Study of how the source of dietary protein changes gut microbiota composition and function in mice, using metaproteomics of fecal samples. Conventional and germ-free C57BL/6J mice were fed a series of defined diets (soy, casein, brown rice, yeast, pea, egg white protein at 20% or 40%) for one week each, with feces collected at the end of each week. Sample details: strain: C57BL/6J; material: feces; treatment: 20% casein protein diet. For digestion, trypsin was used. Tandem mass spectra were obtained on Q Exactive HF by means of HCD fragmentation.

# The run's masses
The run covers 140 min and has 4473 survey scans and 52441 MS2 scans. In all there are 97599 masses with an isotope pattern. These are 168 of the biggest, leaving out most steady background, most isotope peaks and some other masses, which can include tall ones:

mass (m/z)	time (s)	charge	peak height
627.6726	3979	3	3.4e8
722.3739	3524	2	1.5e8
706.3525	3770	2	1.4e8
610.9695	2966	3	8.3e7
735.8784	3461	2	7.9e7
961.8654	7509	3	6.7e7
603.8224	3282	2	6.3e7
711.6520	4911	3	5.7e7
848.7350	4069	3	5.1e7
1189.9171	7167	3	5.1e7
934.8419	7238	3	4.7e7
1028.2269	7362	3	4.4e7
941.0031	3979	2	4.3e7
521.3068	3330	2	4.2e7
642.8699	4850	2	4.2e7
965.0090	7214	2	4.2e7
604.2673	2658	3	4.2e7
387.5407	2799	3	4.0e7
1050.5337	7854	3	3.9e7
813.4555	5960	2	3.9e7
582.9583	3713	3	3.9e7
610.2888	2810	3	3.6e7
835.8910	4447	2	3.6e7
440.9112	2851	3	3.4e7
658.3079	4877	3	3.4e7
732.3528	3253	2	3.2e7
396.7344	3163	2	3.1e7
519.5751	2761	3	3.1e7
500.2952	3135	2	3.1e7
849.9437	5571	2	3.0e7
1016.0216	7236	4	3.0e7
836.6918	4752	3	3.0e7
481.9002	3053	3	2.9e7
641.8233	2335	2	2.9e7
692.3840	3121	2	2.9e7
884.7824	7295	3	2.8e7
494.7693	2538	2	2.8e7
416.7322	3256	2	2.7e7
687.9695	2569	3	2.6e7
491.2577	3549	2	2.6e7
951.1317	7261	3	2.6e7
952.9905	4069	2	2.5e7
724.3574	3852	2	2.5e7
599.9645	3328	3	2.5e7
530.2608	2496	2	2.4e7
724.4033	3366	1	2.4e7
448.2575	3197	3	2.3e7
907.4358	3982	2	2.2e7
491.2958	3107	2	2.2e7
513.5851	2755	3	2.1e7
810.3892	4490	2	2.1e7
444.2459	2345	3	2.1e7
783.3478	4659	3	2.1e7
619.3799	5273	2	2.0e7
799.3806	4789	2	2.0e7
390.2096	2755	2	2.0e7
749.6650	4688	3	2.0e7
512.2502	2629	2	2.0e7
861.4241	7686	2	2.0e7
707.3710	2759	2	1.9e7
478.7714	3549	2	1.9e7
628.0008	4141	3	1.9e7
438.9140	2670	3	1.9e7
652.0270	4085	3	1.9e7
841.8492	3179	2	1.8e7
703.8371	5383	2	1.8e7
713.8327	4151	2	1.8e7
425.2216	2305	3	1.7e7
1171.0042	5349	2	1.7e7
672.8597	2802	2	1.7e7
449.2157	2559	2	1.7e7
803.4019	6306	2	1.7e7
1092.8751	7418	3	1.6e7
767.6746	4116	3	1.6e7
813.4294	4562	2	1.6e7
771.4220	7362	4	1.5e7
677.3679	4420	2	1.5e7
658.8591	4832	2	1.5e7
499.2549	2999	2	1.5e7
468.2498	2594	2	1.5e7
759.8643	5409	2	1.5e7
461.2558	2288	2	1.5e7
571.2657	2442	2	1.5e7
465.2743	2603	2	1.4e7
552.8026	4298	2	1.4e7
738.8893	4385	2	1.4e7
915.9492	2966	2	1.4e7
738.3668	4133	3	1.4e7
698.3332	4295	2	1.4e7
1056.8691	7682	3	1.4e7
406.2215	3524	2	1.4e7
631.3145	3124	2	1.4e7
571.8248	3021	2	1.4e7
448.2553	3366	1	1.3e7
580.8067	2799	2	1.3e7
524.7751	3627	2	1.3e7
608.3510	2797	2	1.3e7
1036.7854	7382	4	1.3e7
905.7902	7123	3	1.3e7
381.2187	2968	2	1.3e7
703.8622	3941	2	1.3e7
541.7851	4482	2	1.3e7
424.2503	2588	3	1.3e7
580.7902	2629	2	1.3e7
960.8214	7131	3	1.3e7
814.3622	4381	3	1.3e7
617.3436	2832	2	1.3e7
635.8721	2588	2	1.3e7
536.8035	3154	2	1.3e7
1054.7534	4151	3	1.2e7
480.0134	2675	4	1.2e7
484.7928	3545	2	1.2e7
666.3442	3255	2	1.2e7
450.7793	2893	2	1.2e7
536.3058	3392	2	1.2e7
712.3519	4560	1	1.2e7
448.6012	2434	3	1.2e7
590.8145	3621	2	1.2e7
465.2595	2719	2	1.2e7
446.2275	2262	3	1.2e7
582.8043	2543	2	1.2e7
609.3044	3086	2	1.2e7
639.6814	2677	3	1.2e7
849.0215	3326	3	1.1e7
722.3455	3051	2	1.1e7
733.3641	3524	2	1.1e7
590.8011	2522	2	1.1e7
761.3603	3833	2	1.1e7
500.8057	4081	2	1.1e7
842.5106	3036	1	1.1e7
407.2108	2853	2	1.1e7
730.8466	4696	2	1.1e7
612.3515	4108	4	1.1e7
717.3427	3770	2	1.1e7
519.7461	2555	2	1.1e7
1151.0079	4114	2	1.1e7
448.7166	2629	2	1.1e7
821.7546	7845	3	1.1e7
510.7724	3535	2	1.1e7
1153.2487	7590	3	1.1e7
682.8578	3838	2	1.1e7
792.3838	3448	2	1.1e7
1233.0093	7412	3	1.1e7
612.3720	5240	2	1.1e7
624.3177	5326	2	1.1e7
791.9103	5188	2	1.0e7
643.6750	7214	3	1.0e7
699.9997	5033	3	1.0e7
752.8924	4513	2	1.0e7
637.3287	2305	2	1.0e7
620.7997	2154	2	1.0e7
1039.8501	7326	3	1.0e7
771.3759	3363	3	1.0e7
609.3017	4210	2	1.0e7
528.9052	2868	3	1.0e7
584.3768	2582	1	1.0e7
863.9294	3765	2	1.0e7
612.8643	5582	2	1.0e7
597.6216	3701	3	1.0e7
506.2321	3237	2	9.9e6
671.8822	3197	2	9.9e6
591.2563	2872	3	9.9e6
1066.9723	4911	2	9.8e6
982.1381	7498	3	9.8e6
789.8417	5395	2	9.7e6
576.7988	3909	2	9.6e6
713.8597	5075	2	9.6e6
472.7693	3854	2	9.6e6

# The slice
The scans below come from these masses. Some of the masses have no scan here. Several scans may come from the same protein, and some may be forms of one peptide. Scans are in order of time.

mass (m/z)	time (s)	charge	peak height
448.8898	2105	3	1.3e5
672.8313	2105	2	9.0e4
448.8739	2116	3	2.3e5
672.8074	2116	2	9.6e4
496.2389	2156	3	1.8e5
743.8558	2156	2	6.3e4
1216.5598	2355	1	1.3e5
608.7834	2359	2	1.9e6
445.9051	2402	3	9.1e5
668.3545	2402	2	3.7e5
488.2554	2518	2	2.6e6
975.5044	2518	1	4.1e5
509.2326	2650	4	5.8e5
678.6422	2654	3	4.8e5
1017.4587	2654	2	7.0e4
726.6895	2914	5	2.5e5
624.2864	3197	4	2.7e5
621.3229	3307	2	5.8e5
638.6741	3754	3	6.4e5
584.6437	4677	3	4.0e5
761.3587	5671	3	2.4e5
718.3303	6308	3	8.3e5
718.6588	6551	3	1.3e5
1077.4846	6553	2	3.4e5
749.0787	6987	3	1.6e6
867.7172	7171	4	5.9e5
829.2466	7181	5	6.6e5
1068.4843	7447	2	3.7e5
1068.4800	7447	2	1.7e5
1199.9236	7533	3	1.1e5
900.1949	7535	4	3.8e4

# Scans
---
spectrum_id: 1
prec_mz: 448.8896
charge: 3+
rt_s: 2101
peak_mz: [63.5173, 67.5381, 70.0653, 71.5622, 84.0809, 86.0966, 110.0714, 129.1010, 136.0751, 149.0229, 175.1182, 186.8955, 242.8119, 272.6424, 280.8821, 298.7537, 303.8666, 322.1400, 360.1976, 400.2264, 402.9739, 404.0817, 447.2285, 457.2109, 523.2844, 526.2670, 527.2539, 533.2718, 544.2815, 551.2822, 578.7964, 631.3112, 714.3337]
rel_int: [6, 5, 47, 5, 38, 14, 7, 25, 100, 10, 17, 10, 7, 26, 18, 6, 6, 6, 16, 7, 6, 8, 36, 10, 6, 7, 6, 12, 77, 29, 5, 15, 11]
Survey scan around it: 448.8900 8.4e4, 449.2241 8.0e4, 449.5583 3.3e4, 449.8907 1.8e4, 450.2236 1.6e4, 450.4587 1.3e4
Identified fragments: 175.1182 (y1 +R), 360.1976 (y3 +GQ), 447.2285 (y4 +S), 544.2815 (y5 +P), 272.6424 (y5²⁺), 631.3112 (y6 +S), 551.2822 (b5), 714.3337 (b6 +Y), 526.2670 (y5-H2O), 527.2539 (y5-NH3), 533.2718 (b5-H2O), 523.2844 (a5), 322.1400 (ASY internal), 70.0653 (immonium P), 84.0809 (immonium K-NH3), 136.0751 (immonium Y)
Top candidate: KTASYYSPSGQR
Match confidence: almost certain
Lower-ranked matches: none
Source protein: Intelectin-1a (Itln1, O88310, Mus musculus)

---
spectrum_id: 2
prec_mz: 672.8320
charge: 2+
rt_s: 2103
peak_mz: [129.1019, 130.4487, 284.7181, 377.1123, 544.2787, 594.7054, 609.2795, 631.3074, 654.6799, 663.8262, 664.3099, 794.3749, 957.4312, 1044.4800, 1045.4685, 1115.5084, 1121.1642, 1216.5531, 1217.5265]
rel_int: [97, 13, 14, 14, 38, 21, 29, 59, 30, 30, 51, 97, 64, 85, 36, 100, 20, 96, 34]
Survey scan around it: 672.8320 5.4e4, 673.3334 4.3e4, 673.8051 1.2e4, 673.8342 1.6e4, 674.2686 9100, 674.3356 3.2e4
Identified fragments: 544.2787 (y5), 631.3074 (y6 +S), 794.3749 (y7 +Y), 957.4312 (y8 +Y), 1044.4800 (y9 +S), 1115.5084 (y10 +A), 1216.5531 (y11 +T), 663.8262 (precursor-H2O²⁺), 664.3099 (precursor-NH3²⁺)
Top candidate: KTASYYSPSGQR
Match confidence: almost certain
Lower-ranked matches: none
Source protein: Intelectin-1a (Itln1, O88310, Mus musculus)

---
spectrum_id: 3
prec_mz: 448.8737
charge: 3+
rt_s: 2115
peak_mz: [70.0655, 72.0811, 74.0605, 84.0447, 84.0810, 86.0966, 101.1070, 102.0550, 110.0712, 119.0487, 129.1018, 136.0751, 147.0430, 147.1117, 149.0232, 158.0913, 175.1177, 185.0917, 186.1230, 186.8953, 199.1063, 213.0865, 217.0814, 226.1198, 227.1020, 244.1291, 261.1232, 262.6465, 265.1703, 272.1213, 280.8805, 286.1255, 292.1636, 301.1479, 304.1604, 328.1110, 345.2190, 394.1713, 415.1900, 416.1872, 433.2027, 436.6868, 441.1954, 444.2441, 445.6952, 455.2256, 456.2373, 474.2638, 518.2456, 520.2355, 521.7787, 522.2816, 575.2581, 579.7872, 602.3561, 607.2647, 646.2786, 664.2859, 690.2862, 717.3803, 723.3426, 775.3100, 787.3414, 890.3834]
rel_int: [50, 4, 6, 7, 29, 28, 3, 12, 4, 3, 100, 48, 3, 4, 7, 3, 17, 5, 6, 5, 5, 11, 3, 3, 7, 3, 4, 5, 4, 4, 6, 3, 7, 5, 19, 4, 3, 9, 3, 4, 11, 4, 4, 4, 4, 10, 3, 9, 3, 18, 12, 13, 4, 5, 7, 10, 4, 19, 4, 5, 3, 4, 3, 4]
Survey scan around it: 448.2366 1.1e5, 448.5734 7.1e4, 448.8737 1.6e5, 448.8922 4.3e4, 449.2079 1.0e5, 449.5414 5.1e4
Identified fragments: 175.1177 (y1 +R), 304.1604 (y2 +E), 433.2027 (y3 +E), 520.2355 (y4 +S), 607.2647 (y5 +S), 664.2859 (y6 +G), 890.3834 (y8 +PE), 445.6952 (y8²⁺), 292.1636 (b2 +YK), 455.2256 (b3 +Y), 158.0913 (y1-NH3), 415.1900 (y3-H2O), 646.2786 (y6-H2O), 775.3100 (y7-H2O), 436.6868 (y8-H2O²⁺), 70.0655 (immonium P), 84.0447 (immonium E-H2O), 84.0810 (immonium K-NH3), 101.1070 (immonium K), 102.0550 (immonium E), 136.0751 (immonium Y)
Top candidate: YKYPEGSSEER
Match confidence: almost certain
Lower-ranked matches: none
Source protein: Protein-glutamine gamma-glutamyltransferase E (Tgm3, Q08189, Mus musculus)

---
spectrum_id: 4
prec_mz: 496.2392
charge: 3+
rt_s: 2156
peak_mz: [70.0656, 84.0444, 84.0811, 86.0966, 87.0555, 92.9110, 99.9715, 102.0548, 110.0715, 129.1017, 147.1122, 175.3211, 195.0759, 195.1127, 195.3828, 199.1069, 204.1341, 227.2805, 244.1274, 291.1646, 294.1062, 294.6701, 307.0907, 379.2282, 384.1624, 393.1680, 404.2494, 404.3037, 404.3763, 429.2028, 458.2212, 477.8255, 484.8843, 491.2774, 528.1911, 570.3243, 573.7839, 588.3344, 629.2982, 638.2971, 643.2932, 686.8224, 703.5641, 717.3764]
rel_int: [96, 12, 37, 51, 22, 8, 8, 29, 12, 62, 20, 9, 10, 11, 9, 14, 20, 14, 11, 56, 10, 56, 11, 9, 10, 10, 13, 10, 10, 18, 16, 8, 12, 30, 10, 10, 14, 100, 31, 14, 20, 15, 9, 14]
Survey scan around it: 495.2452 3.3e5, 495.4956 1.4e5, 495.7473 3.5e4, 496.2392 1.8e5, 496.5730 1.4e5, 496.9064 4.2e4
Identified fragments: 147.1122 (y1 +K), 204.1341 (y2 +G), 291.1646 (y3 +S), 404.2494 (y4 +I), 491.2774 (y5 +S), 588.3344 (y6 +P), 294.6701 (y6²⁺), 717.3764 (y7 +E), 573.7839 (y11²⁺), 638.2971 (y12²⁺ +E), 686.8224 (y13²⁺ +P), 458.2212 (y13³⁺), 129.1017 (y1-H2O), 570.3243 (y6-H2O), 629.2982 (y12-H2O²⁺), 195.0759 (b2-NH3), 87.0555 (a1), 244.1274 (DK internal), 528.1911 (PEGED internal), 70.0656 (immonium P), 84.0444 (immonium E-H2O), 84.0811 (immonium K-NH3), 86.0966 (immonium L/I), 102.0548 (immonium E)
Top candidate: NPEGEDKEPSISGK
Match confidence: almost certain
Lower-ranked matches: none
Source protein: Protein-glutamine gamma-glutamyltransferase E (Tgm3, Q08189, Mus musculus)

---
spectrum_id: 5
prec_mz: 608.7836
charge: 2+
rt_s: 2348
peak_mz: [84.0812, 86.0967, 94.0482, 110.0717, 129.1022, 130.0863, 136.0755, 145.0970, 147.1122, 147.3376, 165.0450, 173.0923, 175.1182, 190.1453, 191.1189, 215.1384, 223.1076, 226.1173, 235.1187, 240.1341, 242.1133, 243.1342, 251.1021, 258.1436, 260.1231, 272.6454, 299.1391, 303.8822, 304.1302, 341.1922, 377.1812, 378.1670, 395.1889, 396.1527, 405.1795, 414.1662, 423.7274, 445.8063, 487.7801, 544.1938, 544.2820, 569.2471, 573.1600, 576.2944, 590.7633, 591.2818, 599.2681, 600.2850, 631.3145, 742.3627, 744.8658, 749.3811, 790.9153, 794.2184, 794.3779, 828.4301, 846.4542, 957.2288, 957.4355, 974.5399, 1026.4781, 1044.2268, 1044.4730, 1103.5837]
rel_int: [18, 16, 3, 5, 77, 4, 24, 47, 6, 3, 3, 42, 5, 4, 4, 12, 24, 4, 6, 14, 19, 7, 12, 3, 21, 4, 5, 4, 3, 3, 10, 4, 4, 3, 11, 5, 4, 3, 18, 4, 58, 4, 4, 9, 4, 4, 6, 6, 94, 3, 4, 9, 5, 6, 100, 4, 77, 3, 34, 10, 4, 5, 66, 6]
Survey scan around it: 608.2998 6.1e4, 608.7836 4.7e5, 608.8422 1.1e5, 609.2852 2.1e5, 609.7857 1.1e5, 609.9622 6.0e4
Compared with scan 1, the neutral mass is about 128.09 Da lighter. The peaks in common include that scan's y1, y5, y5²⁺ and y6.
Identified fragments: 175.1182 (y1 +R), 544.2820 (y5), 272.6454 (y5²⁺), 631.3145 (y6 +S), 794.3779 (y7 +Y), 957.4355 (y8 +Y), 1044.4730 (y9 +S), 173.0923 (b2 +TA), 260.1231 (b3 +S), 242.1133 (b3-H2O), 405.1795 (b4-H2O), 145.0970 (a2), 223.1076 (SY-CO internal), 251.1021 (SY internal), 396.1527 (SYY-H2O internal), 414.1662 (SYY internal), 136.0755 (immonium Y)
Top candidate: TASYYSPSGQR
Match confidence: almost certain
Lower-ranked matches: none
Source protein: Intelectin-1a (Itln1, O88310, Mus musculus)

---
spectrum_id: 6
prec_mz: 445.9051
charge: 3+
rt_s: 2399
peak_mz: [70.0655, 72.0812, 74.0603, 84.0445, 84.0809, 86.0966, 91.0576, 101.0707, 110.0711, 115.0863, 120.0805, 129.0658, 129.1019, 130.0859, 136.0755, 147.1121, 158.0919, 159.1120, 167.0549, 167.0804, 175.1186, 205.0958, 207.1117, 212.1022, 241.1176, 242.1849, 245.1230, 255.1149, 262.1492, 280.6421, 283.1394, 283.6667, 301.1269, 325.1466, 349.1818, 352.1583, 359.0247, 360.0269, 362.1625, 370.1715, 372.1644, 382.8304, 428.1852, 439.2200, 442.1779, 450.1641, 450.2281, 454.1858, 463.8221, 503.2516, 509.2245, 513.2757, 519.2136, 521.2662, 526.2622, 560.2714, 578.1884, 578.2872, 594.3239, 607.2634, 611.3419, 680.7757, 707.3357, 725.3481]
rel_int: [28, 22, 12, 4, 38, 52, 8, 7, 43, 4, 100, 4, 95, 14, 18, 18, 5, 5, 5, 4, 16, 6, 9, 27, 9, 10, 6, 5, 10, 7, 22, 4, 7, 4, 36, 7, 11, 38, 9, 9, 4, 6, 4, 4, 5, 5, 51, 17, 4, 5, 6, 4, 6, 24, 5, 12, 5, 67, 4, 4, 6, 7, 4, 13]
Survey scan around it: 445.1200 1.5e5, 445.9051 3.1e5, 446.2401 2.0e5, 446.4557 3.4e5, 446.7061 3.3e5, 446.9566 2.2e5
Identified fragments: 175.1186 (y1 +R), 262.1492 (y2 +S), 349.1818 (y3 +S), 450.2281 (y4 +T), 521.2662 (y5 +A), 578.2872 (y6 +G), 725.3481 (y7 +F), 242.1849 (b2 +LK), 611.3419 (b6), 158.0919 (y1-NH3), 245.1230 (y2-NH3), 503.2516 (y5-H2O), 560.2714 (y6-H2O), 280.6421 (y6-H2O²⁺), 707.3357 (y7-H2O), 594.3239 (b6-NH3), 101.0707 (GA-CO internal), 129.0658 (GA internal), 205.0958 (FG internal), 212.1022 (PN internal), 283.1394 (PNA internal), 370.1715 (PNAS internal), 70.0655 (immonium P), 74.0603 (immonium T), 84.0809 (immonium K-NH3), 86.0966 (immonium L/I), 120.0805 (immonium F)
Top candidate: LKPNASFGATSSR
Match confidence: almost certain
Lower-ranked matches: none
Source protein: Protein-glutamine gamma-glutamyltransferase E (Tgm3, Q08189, Mus musculus)

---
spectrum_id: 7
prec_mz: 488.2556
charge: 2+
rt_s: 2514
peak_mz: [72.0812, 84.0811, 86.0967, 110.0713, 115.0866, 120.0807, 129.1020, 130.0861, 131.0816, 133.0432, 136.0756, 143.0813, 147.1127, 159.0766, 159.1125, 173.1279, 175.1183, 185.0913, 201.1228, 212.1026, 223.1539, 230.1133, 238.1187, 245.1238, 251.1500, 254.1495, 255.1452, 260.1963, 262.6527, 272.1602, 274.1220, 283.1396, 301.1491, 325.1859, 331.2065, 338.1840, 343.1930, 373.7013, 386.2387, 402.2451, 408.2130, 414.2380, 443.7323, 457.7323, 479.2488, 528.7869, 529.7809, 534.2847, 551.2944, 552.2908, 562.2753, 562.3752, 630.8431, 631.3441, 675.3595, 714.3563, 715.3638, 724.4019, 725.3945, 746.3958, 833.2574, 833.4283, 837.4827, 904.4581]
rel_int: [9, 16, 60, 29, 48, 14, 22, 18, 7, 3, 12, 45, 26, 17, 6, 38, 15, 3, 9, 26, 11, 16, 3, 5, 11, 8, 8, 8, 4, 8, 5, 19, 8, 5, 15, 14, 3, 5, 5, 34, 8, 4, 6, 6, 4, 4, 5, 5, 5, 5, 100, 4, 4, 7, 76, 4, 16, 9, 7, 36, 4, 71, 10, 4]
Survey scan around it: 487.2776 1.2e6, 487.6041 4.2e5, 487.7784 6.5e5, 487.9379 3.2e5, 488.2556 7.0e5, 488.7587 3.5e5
Identified fragments: 175.1183 (y1 +R), 331.2065 (y3 +GV), 402.2451 (y4 +A), 562.2753 (y5 +C[Carbamidomethyl]), 675.3595 (y6 +L), 338.1840 (y6²⁺), 746.3958 (y7 +A), 373.7013 (y7²⁺), 833.4283 (y8 +S), 904.4581 (y9 +A), 143.0813 (b2 +AA), 230.1133 (b3 +S), 301.1491 (b4 +A), 414.2380 (b5 +L), 408.2130 (y8-H2O²⁺), 443.7323 (y9-H2O²⁺), 212.1026 (b3-H2O), 283.1396 (b4-H2O), 115.0866 (a2), 386.2387 (a5), 479.2488 (precursor-H2O²⁺), 131.0816 (AS-CO internal), 159.0766 (AS internal), 254.1495 (SAL-H2O internal), 272.1602 (SAL internal), 274.1220 (LC[Carbamidomethyl] internal), 72.0812 (immonium V), 86.0967 (immonium L/I), 133.0432 (immonium C(cam))
Top candidate: AASALC[Carbamidomethyl]AGVR
Match confidence: almost certain
Lower-ranked matches: none
Source protein: Intelectin-1a (Itln1, O88310, Mus musculus) (or a close relative)

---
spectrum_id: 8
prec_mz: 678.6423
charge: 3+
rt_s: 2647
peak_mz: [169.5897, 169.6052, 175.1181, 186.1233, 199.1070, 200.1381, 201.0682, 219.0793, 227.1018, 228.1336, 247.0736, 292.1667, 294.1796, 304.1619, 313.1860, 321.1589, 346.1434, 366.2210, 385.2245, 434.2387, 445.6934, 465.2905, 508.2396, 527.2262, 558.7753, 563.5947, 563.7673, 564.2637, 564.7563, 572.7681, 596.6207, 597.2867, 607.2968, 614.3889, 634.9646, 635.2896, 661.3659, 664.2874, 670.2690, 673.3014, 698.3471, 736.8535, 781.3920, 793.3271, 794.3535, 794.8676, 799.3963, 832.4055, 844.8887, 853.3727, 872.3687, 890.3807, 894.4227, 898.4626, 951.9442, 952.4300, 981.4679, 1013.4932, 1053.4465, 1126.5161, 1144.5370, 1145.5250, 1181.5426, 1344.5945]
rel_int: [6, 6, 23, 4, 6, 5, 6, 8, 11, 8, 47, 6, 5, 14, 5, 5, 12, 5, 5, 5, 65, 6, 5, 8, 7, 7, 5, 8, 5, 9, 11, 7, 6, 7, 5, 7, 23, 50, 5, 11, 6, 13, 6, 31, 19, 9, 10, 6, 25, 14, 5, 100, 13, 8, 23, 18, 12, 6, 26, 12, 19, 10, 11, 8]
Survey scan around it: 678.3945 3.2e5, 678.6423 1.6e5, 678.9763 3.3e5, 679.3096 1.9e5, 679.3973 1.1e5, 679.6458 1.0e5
Relative to scan 3, this peptide measures about 689.31 Da heavier. Shared peaks include scan 3's y1, y2, y6, y8 and y8²⁺. Moved by the same mass: that scan's b2 to 981.4679 (b8 here), b3 to 1144.5370 (b9 here).
Identified fragments: 175.1181 (y1 +R), 304.1619 (y2 +E), 664.2874 (y6), 793.3271 (y7 +E), 890.3807 (y8 +P), 445.6934 (y8²⁺), 1053.4465 (y9 +Y), 527.2262 (y9²⁺), 1181.5426 (y10 +K), 1344.5945 (y11 +Y), 736.8535 (y12²⁺ +K), 844.8887 (y14²⁺ +TD), 563.5947 (y14³⁺), 894.4227 (y15²⁺ +V), 596.6207 (y15³⁺), 951.9442 (y16²⁺ +D), 247.0736 (b2 +MD), 346.1434 (b3 +V), 853.3727 (b7), 981.4679 (b8 +K), 1144.5370 (b9 +Y), 572.7681 (b9²⁺), 872.3687 (y8-H2O), 1126.5161 (b9-H2O), 563.7673 (b9-H2O²⁺), 219.0793 (a2), 199.1070 (PE-CO internal), 227.1018 (PE internal), 292.1667 (KY internal), 508.2396 (TDKY internal)
Top candidate: MDVTDKYKYPEGSSEER
Match confidence: almost certain
Lower-ranked matches: none
Source protein: Protein-glutamine gamma-glutamyltransferase E (Tgm3, Q08189, Mus musculus)

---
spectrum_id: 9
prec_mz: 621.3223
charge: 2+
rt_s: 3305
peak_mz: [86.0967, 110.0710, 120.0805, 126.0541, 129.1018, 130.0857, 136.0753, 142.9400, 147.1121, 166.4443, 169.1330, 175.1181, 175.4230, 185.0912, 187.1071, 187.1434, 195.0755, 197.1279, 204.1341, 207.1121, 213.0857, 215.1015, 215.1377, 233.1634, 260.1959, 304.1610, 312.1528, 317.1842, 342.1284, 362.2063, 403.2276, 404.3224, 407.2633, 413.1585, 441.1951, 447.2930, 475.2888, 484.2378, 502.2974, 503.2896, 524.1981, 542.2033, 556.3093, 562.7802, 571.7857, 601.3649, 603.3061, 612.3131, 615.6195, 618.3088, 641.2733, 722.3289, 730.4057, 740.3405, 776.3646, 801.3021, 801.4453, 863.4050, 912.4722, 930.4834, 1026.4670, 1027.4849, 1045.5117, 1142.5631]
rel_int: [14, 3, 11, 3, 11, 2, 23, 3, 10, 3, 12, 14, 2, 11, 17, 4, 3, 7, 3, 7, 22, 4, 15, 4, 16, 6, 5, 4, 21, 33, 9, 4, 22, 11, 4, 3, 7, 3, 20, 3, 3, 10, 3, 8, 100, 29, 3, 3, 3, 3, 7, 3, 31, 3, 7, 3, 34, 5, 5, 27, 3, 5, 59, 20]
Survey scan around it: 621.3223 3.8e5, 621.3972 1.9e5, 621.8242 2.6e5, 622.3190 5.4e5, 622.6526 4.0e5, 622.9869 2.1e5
Identified fragments: 175.1181 (y1 +R), 304.1610 (y2 +E), 403.2276 (y3 +V), 502.2974 (y4 +V), 601.3649 (y5 +V), 730.4057 (y6 +E), 801.4453 (y7 +A), 930.4834 (y8 +E), 1045.5117 (y9 +D), 1142.5631 (y10 +P), 571.7857 (y10²⁺), 197.1279 (b2 +VP), 312.1528 (b3 +D), 441.1951 (b4 +E), 641.2733 (b6 +AE), 740.3405 (b7 +V), 912.4722 (y8-H2O), 562.7802 (y10-H2O²⁺), 722.3289 (b7-H2O), 169.1330 (a2), 612.3131 (precursor-H2O²⁺), 185.0912 (PD-CO internal), 213.0857 (PD internal), 342.1284 (PDE internal), 542.2033 (PDEAE internal)
Top candidate: VPDEAEVVVER
Match confidence: almost certain
Lower-ranked matches: none
Source protein: Protein-glutamine gamma-glutamyltransferase E (Tgm3, Q08189, Mus musculus)

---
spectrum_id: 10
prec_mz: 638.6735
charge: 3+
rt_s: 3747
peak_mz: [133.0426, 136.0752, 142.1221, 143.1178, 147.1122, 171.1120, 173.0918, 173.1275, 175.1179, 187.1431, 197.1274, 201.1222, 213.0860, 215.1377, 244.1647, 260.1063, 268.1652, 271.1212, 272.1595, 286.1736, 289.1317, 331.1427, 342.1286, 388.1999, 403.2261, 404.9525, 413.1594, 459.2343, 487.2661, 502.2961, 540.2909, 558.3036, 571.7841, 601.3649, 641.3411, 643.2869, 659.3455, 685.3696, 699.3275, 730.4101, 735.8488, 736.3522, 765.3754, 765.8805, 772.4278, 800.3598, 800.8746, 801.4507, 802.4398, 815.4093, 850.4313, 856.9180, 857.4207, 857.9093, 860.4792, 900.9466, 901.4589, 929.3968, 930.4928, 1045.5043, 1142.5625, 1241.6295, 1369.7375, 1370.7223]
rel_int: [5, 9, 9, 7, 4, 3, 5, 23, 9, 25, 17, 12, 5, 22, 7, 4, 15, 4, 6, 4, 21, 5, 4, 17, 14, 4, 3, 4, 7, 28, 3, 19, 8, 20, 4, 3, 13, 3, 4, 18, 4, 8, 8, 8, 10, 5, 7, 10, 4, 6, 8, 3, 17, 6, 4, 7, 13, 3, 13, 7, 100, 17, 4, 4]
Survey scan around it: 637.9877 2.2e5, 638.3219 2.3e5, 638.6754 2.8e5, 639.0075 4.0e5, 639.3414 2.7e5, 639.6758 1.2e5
Relative to scan 9, the neutral mass is about 672.37 Da heavier. Shared peaks include scan 9's y4, y5, y6, y7, y8, y9, y10 and y10²⁺.
Identified fragments: 175.1179 (y1 +R), 403.2261 (y3 +VE), 502.2961 (y4 +V), 601.3649 (y5 +V), 730.4101 (y6 +E), 801.4507 (y7 +A), 930.4928 (y8 +E), 1045.5043 (y9 +D), 1142.5625 (y10 +P), 571.7841 (y10²⁺), 1241.6295 (y11 +V), 1369.7375 (y12 +K), 685.3696 (y12²⁺), 765.3754 (y13²⁺ +C[Carbamidomethyl]), 850.4313 (y15²⁺ +AV), 900.9466 (y16²⁺ +T), 215.1377 (b2 +IT), 286.1736 (b3 +A), 772.4278 (b7), 197.1274 (b2-H2O), 268.1652 (b3-H2O), 187.1431 (a2), 143.1178 (AV-CO internal), 171.1120 (AV internal), 173.0918 (TA internal), 213.0860 (PD internal), 260.1063 (VC[Carbamidomethyl] internal), 272.1595 (TAV internal), 289.1317 (C[Carbamidomethyl]K internal), 331.1427 (AVC[Carbamidomethyl] internal), 342.1286 (PDE internal), 388.1999 (VC[Carbamidomethyl]K internal), 459.2343 (AVC[Carbamidomethyl]K internal), 487.2661 (VC[Carbamidomethyl]KV internal), 133.0426 (immonium C(cam)), 765.8805 (y13²⁺ M+1)
Top candidate: ITAVC[Carbamidomethyl]KVPDEAEVVVER
Match confidence: almost certain
Lower-ranked matches: none
Source protein: Protein-glutamine gamma-glutamyltransferase E (Tgm3, Q08189, Mus musculus)

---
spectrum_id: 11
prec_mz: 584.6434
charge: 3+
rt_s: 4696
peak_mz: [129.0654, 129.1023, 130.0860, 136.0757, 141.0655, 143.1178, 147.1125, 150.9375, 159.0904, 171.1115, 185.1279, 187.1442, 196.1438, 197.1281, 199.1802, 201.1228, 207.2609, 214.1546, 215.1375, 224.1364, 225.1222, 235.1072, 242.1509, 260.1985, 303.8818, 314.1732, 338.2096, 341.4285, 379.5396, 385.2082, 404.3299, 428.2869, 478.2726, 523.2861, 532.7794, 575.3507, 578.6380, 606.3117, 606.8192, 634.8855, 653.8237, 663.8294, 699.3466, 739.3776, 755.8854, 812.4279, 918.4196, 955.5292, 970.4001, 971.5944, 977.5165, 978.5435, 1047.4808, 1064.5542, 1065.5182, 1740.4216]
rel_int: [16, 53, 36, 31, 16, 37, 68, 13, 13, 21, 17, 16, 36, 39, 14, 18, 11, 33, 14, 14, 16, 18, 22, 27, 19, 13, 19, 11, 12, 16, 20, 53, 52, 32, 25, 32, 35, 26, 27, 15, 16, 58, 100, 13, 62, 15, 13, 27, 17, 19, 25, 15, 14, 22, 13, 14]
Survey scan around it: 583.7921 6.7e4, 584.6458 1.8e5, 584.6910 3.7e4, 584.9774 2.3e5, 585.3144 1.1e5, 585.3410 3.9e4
Identified fragments: 147.1125 (y1 +K), 260.1985 (y2 +I), 428.2869 (y4 +PA), 575.3507 (y5 +F), 977.5165 (y8 +C[Carbamidomethyl]NK), 1064.5542 (y9 +S), 532.7794 (y9²⁺), 606.3117 (y10²⁺ +F), 663.8294 (y11²⁺ +D), 699.3466 (y12²⁺ +A), 755.8854 (y13²⁺ +L), 812.4279 (y14²⁺ +L), 242.1509 (b2 +QL), 129.1023 (y1-H2O), 130.0860 (y1-NH3), 224.1364 (b2-H2O), 225.1222 (b2-NH3), 338.2096 (b3-NH3), 523.2861 (b5-H2O), 653.8237 (b11-H2O²⁺), 214.1546 (a2), 578.6380 (precursor-H2O³⁺), 185.1279 (LA internal), 235.1072 (FS internal), 606.8192 (y10²⁺ M+1)
Top candidate: QLLADFSC[Carbamidomethyl]NKFPAIK
Match confidence: almost certain
Lower-ranked matches: none
Source protein: Protein-glutamine gamma-glutamyltransferase E (Tgm3, Q08189, Mus musculus)

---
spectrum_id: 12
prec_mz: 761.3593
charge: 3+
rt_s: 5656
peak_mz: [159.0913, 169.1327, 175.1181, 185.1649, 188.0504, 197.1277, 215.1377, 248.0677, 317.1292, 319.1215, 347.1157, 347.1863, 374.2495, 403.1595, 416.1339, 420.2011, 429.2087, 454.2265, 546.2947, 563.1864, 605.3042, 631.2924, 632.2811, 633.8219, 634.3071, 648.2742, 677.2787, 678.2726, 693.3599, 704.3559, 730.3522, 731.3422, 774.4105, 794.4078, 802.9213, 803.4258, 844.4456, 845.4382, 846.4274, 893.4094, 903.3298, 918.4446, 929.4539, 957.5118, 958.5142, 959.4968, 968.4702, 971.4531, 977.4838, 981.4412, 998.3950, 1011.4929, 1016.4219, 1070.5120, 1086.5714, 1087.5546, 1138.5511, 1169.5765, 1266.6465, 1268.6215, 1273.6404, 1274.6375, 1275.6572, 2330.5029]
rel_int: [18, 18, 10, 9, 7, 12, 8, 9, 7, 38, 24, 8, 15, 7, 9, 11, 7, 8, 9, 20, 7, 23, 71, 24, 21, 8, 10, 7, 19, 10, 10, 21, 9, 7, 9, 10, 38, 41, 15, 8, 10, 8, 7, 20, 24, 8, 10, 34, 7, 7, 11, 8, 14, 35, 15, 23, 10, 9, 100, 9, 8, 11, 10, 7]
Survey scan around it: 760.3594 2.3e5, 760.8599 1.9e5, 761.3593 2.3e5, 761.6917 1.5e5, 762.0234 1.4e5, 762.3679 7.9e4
Identified fragments: 374.2495 (y3 +ARK), 546.2947 (y5 +GD), 693.3599 (y6 +F), 347.1863 (y6²⁺), 971.4531 (y8 +YD), 1070.5120 (y9 +V), 1169.5765 (y10 +V), 1266.6465 (y11 +P), 633.8219 (y11²⁺), 774.4105 (y14²⁺ +PAL), 802.9213 (y15²⁺ +G), 968.4702 (y18²⁺ +TDN[Deamidated]), 347.1157 (b2 +C[Carbamidomethyl]W), 563.1864 (b4 +TD), 903.3298 (b8), 1016.4219 (b9 +L), 794.4078 (y15-NH3²⁺), 998.3950 (b9-H2O), 319.1215 (a2), 169.1327 (PV-CO internal), 197.1277 (PV internal), 403.1595 (WTD internal), 159.0913 (immonium W), 803.4258 (y15²⁺ M+1)
Top candidate: C[Carbamidomethyl]WTDN[Deamidated]GPALPVVYDFGDARK
Match confidence: almost certain
Lower-ranked matches: none
Source protein: Intelectin-1a (Itln1, O88310, Mus musculus)

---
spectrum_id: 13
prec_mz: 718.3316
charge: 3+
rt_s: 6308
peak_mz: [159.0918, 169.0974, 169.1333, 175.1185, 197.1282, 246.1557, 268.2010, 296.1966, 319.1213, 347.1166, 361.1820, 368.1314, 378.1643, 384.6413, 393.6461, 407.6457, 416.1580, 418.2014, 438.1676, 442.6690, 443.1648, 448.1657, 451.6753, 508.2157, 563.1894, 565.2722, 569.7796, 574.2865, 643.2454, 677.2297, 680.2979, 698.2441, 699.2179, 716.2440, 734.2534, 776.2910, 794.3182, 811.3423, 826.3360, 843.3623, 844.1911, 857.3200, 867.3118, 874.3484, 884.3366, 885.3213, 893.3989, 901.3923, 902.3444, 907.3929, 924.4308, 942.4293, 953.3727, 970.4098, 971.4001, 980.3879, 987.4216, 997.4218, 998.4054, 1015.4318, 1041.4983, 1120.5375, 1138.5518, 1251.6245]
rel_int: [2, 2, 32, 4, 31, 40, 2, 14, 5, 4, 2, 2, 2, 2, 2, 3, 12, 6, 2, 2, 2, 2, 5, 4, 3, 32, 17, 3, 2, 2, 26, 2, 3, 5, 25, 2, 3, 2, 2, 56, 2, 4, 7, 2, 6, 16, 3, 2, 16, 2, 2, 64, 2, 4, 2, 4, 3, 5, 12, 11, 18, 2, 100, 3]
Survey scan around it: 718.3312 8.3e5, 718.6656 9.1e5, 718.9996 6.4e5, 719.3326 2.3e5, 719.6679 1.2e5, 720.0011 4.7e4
Identified fragments: 175.1185 (y1 +R), 246.1557 (y2 +A), 361.1820 (y3 +D), 418.2014 (y4 +G), 565.2722 (y5 +F), 680.2979 (y6 +D), 843.3623 (y7 +Y), 942.4293 (y8 +V), 1041.4983 (y9 +V), 1138.5518 (y10 +P), 569.7796 (y10²⁺), 1251.6245 (y11 +L), 347.1166 (b2 +C[Carbamidomethyl]W), 448.1657 (b3 +T), 563.1894 (b4 +D), 677.2297 (b5 +N), 734.2534 (b6 +G), 902.3444 (b8 +PA), 1015.4318 (b9 +L), 826.3360 (y7-NH3), 1120.5375 (y10-H2O), 716.2440 (b6-H2O), 884.3366 (b8-H2O), 885.3213 (b8-NH3), 997.4218 (b9-H2O), 998.4054 (b9-NH3), 319.1213 (a2), 874.3484 (a8), 169.0974 (PA internal), 169.1333 (PV-CO internal), 197.1282 (PV internal), 296.1966 (PVV internal), 378.1643 (VYD internal), 574.2865 (PVVYD internal), 159.0918 (immonium W)
Top candidate: C[Carbamidomethyl]WTDNGPALPVVYDFGDAR
Match confidence: almost certain
Lower-ranked matches: none
Source protein: Intelectin-1a (Itln1, O88310, Mus musculus)

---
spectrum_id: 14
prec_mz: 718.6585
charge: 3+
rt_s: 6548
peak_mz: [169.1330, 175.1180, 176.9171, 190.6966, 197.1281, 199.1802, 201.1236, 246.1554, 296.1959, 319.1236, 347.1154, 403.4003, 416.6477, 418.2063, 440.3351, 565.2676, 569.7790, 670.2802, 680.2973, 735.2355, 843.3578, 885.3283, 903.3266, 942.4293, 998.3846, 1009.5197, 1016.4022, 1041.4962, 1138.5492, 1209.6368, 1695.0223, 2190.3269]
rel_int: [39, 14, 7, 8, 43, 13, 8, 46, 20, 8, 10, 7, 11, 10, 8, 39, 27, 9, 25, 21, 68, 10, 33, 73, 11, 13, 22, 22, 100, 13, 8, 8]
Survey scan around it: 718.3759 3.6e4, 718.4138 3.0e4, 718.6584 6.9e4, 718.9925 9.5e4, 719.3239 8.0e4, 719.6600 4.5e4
Relative to scan 13, the neutral mass is about 0.98 Da heavier. The peaks in common include scan 13's y4, y5, y6, y7, y8, y9, y10 and y10²⁺. Moved by the same mass: that scan's b6 to 735.2355, b8 to 903.3266, b9 to 1016.4022.
Identified fragments: 175.1180 (y1 +R), 246.1554 (y2 +A), 418.2063 (y4 +GD), 565.2676 (y5 +F), 680.2973 (y6 +D), 843.3578 (y7 +Y), 942.4293 (y8 +V), 1041.4962 (y9 +V), 1138.5492 (y10 +P), 569.7790 (y10²⁺), 347.1154 (b2 +C[Carbamidomethyl]W), 735.2355 (b6), 903.3266 (b8 +PA), 1016.4022 (b9 +L), 319.1236 (a2), 169.1330 (PV-CO internal), 197.1281 (PV internal), 296.1959 (PVV internal)
Top candidate: C[Carbamidomethyl]WTDN[Deamidated]GPALPVVYDFGDAR
Match confidence: highly likely
Lower-ranked matches: none
Source protein: Intelectin-1a (Itln1, O88310, Mus musculus)

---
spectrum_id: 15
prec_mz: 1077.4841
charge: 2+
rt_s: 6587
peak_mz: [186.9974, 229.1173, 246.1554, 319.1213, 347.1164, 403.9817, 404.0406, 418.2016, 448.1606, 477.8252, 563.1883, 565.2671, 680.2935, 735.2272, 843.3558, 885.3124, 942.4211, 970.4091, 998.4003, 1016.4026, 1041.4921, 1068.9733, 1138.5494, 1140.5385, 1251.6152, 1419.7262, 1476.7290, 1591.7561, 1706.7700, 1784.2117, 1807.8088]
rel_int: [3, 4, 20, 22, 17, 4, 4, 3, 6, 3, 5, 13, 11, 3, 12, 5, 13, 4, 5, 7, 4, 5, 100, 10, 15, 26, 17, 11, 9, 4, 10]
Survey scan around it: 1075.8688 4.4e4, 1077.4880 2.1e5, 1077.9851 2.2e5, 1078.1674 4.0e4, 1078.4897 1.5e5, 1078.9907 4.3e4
Same neutral mass as scan 14, at another charge. Shared peaks include that scan's y2, y4, y5, y6, y7, y8, y9 and y10.
Identified fragments: 246.1554 (y2 +AR), 418.2016 (y4 +GD), 565.2671 (y5 +F), 680.2935 (y6 +D), 843.3558 (y7 +Y), 942.4211 (y8 +V), 1041.4921 (y9 +V), 1138.5494 (y10 +P), 1251.6152 (y11 +L), 1419.7262 (y13 +PA), 1476.7290 (y14 +G), 1591.7561 (y15 +N[Deamidated]), 1706.7700 (y16 +D), 1807.8088 (y17 +T), 347.1164 (b2 +C[Carbamidomethyl]W), 448.1606 (b3 +T), 563.1883 (b4 +D), 735.2272 (b6 +N[Deamidated]G), 1016.4026 (b9 +PAL), 885.3124 (b8-H2O), 998.4003 (b9-H2O), 319.1213 (a2), 1068.9733 (precursor-NH3²⁺)
Top candidate: C[Carbamidomethyl]WTDN[Deamidated]GPALPVVYDFGDAR
Match confidence: almost certain
Lower-ranked matches: none
Source protein: Intelectin-1a (Itln1, O88310, Mus musculus)

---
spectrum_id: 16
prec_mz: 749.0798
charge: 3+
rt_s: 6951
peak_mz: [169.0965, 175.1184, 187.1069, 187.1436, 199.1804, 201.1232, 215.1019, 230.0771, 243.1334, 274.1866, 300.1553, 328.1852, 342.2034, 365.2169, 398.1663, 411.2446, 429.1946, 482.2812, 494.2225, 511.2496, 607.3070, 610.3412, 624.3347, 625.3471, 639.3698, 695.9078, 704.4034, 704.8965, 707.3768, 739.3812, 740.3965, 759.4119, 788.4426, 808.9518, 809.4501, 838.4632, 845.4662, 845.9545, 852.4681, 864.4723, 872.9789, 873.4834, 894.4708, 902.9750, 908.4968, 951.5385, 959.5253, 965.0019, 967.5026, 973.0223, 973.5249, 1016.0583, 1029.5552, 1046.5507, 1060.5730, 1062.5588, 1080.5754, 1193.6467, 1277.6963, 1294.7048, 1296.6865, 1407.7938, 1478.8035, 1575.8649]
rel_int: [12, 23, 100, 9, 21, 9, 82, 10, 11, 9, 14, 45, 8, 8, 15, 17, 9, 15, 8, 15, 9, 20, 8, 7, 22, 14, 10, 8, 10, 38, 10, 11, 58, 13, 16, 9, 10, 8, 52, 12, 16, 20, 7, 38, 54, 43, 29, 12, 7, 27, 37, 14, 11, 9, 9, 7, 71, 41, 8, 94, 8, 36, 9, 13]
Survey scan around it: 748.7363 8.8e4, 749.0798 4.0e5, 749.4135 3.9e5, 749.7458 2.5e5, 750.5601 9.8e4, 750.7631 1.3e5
Identified fragments: 175.1184 (y1 +R), 274.1866 (y2 +V), 411.2446 (y3 +H), 482.2812 (y4 +A), 610.3412 (y5 +Q), 739.3812 (y6 +E), 852.4681 (y7 +L), 951.5385 (y8 +V), 1080.5754 (y9 +E), 1193.6467 (y10 +L), 1407.7938 (y12 +LT), 704.4034 (y12²⁺), 1478.8035 (y13 +A), 1575.8649 (y14 +P), 788.4426 (y14²⁺), 845.4662 (y15²⁺ +N), 902.9750 (y16²⁺ +D), 959.5253 (y17²⁺ +L), 1016.0583 (y18²⁺ +I), 215.1019 (b2 +DV), 328.1852 (b3 +I), 1294.7048 (b12), 1062.5588 (y9-H2O), 1277.6963 (y11-NH3), 894.4708 (y16-NH3²⁺), 187.1069 (a2), 169.0965 (PA internal), 230.0771 (DN internal), 243.1334 (LE internal), 342.2034 (ILD internal), 398.1663 (DNPA internal)
Top candidate: DVILDNPALTLEVLEQAHVR
Match confidence: almost certain
Lower-ranked matches: none
Source protein: Protein-glutamine gamma-glutamyltransferase E (Tgm3, Q08189, Mus musculus)

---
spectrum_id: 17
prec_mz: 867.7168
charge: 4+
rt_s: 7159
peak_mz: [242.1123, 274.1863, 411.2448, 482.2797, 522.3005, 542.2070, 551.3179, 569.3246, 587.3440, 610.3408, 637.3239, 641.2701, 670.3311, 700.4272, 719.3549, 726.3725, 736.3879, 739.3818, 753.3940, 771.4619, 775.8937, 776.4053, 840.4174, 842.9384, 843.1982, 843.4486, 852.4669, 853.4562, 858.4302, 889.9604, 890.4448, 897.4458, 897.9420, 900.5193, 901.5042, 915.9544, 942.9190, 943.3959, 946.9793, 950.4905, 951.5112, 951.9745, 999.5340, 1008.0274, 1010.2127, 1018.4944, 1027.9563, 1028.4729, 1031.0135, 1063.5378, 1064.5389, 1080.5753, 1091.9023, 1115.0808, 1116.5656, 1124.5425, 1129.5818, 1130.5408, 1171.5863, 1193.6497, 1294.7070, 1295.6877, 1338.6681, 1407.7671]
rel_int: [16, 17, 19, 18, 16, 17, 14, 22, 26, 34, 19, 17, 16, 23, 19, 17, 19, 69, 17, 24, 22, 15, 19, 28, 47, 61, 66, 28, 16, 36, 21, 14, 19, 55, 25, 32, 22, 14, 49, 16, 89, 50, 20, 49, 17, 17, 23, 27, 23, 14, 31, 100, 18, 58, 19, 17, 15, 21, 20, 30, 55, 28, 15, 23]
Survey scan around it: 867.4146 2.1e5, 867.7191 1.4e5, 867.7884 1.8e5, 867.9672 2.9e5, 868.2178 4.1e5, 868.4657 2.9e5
Compared with scan 16, this peptide measures about 1222.62 Da heavier. The peaks in common include that scan's y2, y3, y4, y5, y6, y7, y9 and y10.
Identified fragments: 274.1863 (y2 +VR), 411.2448 (y3 +H), 482.2797 (y4 +A), 610.3408 (y5 +Q), 739.3818 (y6 +E), 852.4669 (y7 +L), 1080.5753 (y9 +EV), 1193.6497 (y10 +L), 1294.7070 (y11 +T), 641.2701 (b6), 719.3549 (b13²⁺), 775.8937 (b14²⁺ +I), 889.9604 (b16²⁺ +LD), 946.9793 (b17²⁺ +N), 1031.0135 (b19²⁺ +PA), 1063.5378 (y9-NH3), 1129.5818 (b21-NH3²⁺), 542.2070 (PDEAE internal)
Top candidate: VPDEAEVVVERDVILDNPALTLEVLEQAHVR
Match confidence: almost certain
Lower-ranked matches: none
Source protein: Protein-glutamine gamma-glutamyltransferase E (Tgm3, Q08189, Mus musculus)

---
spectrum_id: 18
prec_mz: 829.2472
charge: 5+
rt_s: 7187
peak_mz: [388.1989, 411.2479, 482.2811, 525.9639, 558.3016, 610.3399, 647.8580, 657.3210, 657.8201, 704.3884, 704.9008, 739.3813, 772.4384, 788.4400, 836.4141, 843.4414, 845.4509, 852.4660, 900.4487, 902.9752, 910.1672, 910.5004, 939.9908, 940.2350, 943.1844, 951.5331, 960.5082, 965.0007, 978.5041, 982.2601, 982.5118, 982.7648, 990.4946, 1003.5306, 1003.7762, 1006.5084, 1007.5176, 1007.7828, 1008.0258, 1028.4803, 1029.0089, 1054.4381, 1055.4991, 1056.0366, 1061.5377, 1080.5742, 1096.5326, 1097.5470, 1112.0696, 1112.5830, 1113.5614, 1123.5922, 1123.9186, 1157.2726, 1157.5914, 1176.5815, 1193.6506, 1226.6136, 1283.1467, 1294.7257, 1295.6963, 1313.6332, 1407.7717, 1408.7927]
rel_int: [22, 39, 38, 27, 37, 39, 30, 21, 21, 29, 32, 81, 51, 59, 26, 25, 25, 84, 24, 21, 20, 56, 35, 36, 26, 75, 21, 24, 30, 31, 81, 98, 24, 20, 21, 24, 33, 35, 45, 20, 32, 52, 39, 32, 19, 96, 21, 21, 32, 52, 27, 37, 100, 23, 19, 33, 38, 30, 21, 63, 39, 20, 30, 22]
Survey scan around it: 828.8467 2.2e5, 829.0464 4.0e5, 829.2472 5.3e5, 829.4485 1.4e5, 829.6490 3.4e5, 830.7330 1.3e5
Identified fragments: 411.2479 (y3 +HVR), 482.2811 (y4 +A), 610.3399 (y5 +Q), 739.3813 (y6 +E), 852.4660 (y7 +L), 951.5331 (y8 +V), 1080.5742 (y9 +E), 1193.6506 (y10 +L), 1294.7257 (y11 +T), 647.8580 (y11²⁺), 1407.7717 (y12 +L), 704.3884 (y12²⁺), 788.4400 (y14²⁺ +PA), 525.9639 (y14³⁺), 845.4509 (y15²⁺ +N), 902.9752 (y16²⁺ +D), 910.1672 (y24³⁺), 943.1844 (y25³⁺ +V), 1123.5922 (y30³⁺), 772.4384 (b7), 1113.5614 (b10 +PDE), 1313.6332 (b12 +AE), 657.3210 (b12²⁺), 1112.0696 (b20²⁺), 1283.1467 (b23²⁺ +LDN), 1096.5326 (b10-NH3), 939.9908 (b17-NH3²⁺), 388.1989 (VC[Carbamidomethyl]K internal), 657.8201 (b12²⁺ M+1), 910.5004 (y24³⁺ M+1), 1123.9186 (y30³⁺ M+1)
Top candidate: ITAVC[Carbamidomethyl]KVPDEAEVVVERDVILDNPALTLEVLEQAHVR with an M+2 precursor
Match confidence: almost certain
Lower-ranked matches: none
Source protein: Protein-glutamine gamma-glutamyltransferase E (Tgm3, Q08189, Mus musculus)

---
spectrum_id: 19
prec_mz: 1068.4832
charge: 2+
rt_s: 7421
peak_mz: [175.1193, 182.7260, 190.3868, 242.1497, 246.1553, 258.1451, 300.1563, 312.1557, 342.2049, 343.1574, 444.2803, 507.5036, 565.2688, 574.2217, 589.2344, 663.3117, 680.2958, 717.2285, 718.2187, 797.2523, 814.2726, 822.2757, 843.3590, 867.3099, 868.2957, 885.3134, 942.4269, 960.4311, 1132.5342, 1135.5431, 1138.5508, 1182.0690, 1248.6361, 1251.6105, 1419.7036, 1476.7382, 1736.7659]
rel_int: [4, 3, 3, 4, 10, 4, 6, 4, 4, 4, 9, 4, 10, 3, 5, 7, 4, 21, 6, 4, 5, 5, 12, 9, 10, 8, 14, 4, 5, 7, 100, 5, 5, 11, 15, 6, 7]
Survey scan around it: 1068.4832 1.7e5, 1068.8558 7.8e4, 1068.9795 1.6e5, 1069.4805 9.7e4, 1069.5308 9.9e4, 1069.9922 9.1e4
Relative to scan 13, the neutral mass is about 17.02 Da lighter. Recurring here: scan 13's y1, y2, y5, y6, y7, y8 and y10. Moved by the same mass: that scan's b6 to 717.2285, b8 to 885.3134.
Identified fragments: 175.1193 (y1 +R), 246.1553 (y2 +A), 565.2688 (y5 +FGD), 680.2958 (y6 +D), 843.3590 (y7 +Y), 942.4269 (y8 +V), 1138.5508 (y10 +PV), 1419.7036 (y13 +PAL), 1476.7382 (y14 +G), 717.2285 (b6), 814.2726 (b7 +P), 885.3134 (b8 +A), 797.2523 (b7-NH3), 867.3099 (b8-H2O), 868.2957 (b8-NH3)
Top candidate: C[Carbamidomethyl]WTDN[Ammonia-loss]GPALPVVYDFGDAR
Match confidence: more likely than not
Lower-ranked matches: none
Source protein: Intelectin-1a (Itln1, O88310, Mus musculus), if the peptide is right

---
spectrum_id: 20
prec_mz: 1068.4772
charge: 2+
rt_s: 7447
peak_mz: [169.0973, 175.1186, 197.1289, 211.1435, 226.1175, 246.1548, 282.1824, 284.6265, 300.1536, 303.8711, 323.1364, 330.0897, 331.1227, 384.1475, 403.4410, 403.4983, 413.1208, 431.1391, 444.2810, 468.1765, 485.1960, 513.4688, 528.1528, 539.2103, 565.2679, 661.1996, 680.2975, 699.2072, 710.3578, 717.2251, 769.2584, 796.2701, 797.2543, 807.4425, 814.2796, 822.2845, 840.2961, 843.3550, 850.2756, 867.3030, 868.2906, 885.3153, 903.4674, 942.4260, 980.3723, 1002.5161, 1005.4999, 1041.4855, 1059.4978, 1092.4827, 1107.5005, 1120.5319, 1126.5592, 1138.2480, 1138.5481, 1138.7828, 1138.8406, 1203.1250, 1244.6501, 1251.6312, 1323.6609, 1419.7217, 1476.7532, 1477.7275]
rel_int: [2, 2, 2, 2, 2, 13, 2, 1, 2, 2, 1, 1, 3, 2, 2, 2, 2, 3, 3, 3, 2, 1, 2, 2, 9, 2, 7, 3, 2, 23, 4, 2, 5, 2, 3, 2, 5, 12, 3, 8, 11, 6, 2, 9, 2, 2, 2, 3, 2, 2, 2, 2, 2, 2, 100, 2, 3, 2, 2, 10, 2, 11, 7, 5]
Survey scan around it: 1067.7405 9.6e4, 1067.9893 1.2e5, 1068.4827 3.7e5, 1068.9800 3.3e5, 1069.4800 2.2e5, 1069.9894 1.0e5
Against scan 13, the neutral mass is about 17.03 Da lighter. Recurring here: scan 13's y2, y5, y6, y7, y8, y9, y10 and y11. Shifted by that mass: that scan's b2 to 330.0897, b3 to 431.1391, b6 to 717.2251, b8 to 885.3153.
Identified fragments: 175.1186 (y1 +R), 246.1548 (y2 +A), 565.2679 (y5 +FGD), 680.2975 (y6 +D), 843.3550 (y7 +Y), 942.4260 (y8 +V), 1041.4855 (y9 +V), 1138.5481 (y10 +P), 1251.6312 (y11 +L), 1419.7217 (y13 +PA), 710.3578 (y13²⁺), 1476.7532 (y14 +G), 330.0897 (b2 +C[Pyro-carbamidomethyl]W), 431.1391 (b3 +T), 717.2251 (b6 +DNG), 814.2796 (b7 +P), 885.3153 (b8 +A), 1120.5319 (y10-H2O), 413.1208 (b3-H2O), 528.1528 (b4-H2O), 796.2701 (b7-H2O), 797.2543 (b7-NH3), 867.3030 (b8-H2O), 868.2906 (b8-NH3), 169.0973 (PA internal), 197.1289 (PV internal), 211.1435 (LP internal), 226.1175 (GPA internal), 282.1824 (PAL internal), 331.1227 (TDN internal), 384.1475 (DNGP internal)
Top candidate: C[Pyro-carbamidomethyl]WTDNGPALPVVYDFGDAR
Match confidence: more likely than not
Lower-ranked matches: none
Source protein: Intelectin-1a (Itln1, O88310, Mus musculus), if the peptide is right

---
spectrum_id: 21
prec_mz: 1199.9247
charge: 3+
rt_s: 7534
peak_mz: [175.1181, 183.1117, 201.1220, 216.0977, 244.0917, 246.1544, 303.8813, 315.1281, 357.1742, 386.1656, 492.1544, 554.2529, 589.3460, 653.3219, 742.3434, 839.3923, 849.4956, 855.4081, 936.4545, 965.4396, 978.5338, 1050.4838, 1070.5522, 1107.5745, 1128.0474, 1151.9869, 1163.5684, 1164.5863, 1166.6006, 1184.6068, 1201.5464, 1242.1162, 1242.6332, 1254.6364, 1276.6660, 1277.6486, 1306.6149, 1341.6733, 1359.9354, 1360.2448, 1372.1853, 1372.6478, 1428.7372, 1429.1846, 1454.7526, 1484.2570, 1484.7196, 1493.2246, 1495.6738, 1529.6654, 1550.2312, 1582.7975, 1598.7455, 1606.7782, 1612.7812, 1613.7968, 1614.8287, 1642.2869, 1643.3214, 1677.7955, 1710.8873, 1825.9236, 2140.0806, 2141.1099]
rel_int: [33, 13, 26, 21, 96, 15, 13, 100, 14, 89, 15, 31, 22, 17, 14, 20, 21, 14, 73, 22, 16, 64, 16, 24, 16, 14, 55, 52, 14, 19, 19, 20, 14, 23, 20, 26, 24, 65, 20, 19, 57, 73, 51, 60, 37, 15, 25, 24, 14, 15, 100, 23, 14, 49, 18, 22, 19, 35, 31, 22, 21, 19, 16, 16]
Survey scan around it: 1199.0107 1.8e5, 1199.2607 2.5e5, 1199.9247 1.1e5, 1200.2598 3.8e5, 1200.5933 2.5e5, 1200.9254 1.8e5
Identified fragments: 175.1181 (y1 +R), 246.1544 (y2 +A), 589.3460 (y5 +MLV), 849.4956 (y7 +FI), 978.5338 (y8 +E), 1107.5745 (y9 +E), 1254.6364 (y10 +F), 1341.6733 (y11 +S), 1454.7526 (y12 +L), 1582.7975 (y13 +Q), 1710.8873 (y14 +K), 1825.9236 (y15 +D), 2140.0806 (y18 +TNV), 1070.5522 (y18²⁺), 1128.0474 (y19²⁺ +D), 1184.6068 (y20²⁺ +L), 1242.1162 (y21²⁺ +D), 1306.6149 (y22²⁺ +E), 1372.1853 (y23²⁺ +M), 1493.2246 (y25²⁺ +EI), 1550.2312 (y26²⁺ +N), 1606.7782 (y27²⁺ +I), 1642.2869 (y28²⁺ +A), 1677.7955 (y29²⁺ +A), 244.0917 (b2 +NE), 315.1281 (b3 +A), 386.1656 (b4 +A), 742.3434 (b7 +INE), 855.4081 (b8 +I), 1484.7196 (y25-NH3²⁺), 216.0977 (a2), 183.1117 (LS-H2O internal), 201.1220 (LS internal), 357.1742 (INE internal)
Top candidate: NEAAINEIMEDLDTNVDKQLSFEEFIMLVAR
Match confidence: almost certain
Lower-ranked matches: none
Source protein: Protein S100-A9 (S100A9, P28783, Bos taurus)

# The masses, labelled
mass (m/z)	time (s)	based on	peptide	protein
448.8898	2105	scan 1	KTASYYSPSGQR	Itln1
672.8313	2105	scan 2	KTASYYSPSGQR	Itln1
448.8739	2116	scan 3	YKYPEGSSEER	Tgm3
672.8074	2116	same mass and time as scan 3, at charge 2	YKYPEGSSEER	Tgm3
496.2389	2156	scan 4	NPEGEDKEPSISGK	Tgm3
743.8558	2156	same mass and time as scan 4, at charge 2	NPEGEDKEPSISGK	Tgm3
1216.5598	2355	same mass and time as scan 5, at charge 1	TASYYSPSGQR	Itln1
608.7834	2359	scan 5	TASYYSPSGQR	Itln1
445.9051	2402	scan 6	LKPNASFGATSSR	Tgm3
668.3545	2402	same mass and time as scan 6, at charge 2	LKPNASFGATSSR	Tgm3
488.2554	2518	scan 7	AASALC[Carbamidomethyl]AGVR	Itln1 (or a close relative)
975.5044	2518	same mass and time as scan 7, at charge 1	AASALC[Carbamidomethyl]AGVR	Itln1 (or a close relative)
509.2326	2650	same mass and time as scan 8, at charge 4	MDVTDKYKYPEGSSEER	Tgm3
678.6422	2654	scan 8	MDVTDKYKYPEGSSEER	Tgm3
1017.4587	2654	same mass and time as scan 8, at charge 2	MDVTDKYKYPEGSSEER	Tgm3
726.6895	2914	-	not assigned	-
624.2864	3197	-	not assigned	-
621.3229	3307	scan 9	VPDEAEVVVER	Tgm3
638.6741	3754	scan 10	ITAVC[Carbamidomethyl]KVPDEAEVVVER	Tgm3
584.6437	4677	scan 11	QLLADFSC[Carbamidomethyl]NKFPAIK	Tgm3
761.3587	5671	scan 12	C[Carbamidomethyl]WTDN[Deamidated]GPALPVVYDFGDARK	Itln1
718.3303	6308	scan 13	C[Carbamidomethyl]WTDNGPALPVVYDFGDAR	Itln1
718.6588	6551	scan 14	C[Carbamidomethyl]WTDN[Deamidated]GPALPVVYDFGDAR	Itln1
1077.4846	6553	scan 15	C[Carbamidomethyl]WTDN[Deamidated]GPALPVVYDFGDAR	Itln1
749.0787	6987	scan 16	DVILDNPALTLEVLEQAHVR	Tgm3
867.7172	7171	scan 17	VPDEAEVVVERDVILDNPALTLEVLEQAHVR	Tgm3
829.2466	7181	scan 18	ITAVC[Carbamidomethyl]KVPDEAEVVVERDVILDNPALTLEVLEQAHVR with an M+2 precursor	Tgm3
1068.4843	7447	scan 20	C[Pyro-carbamidomethyl]WTDNGPALPVVYDFGDAR (uncertain)	Itln1, if the peptide is right
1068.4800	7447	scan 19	C[Carbamidomethyl]WTDN[Ammonia-loss]GPALPVVYDFGDAR (uncertain)	Itln1, if the peptide is right
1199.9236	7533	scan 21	NEAAINEIMEDLDTNVDKQLSFEEFIMLVAR	S100A9
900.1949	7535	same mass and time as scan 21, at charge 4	NEAAINEIMEDLDTNVDKQLSFEEFIMLVAR	S100A9

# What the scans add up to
- Scans 1, 2, 5, 7, 12, 13, 14 and 15: 5 peptides of Intelectin-1a (Itln1, O88310, Mus musculus). These scans cover residues 199-229 and 246-255 of its 313 residues. 1 of the peptides could also come from a close relative. Scans 19 and 20 may belong here too.
- Scans 3, 4, 6, 8, 9, 10, 11, 16, 17 and 18: 10 peptides of Protein-glutamine gamma-glutamyltransferase E (Tgm3, Q08189, Mus musculus). These scans cover residues 434-450, 460-486, 572-608 and 670-684 of its 693 residues.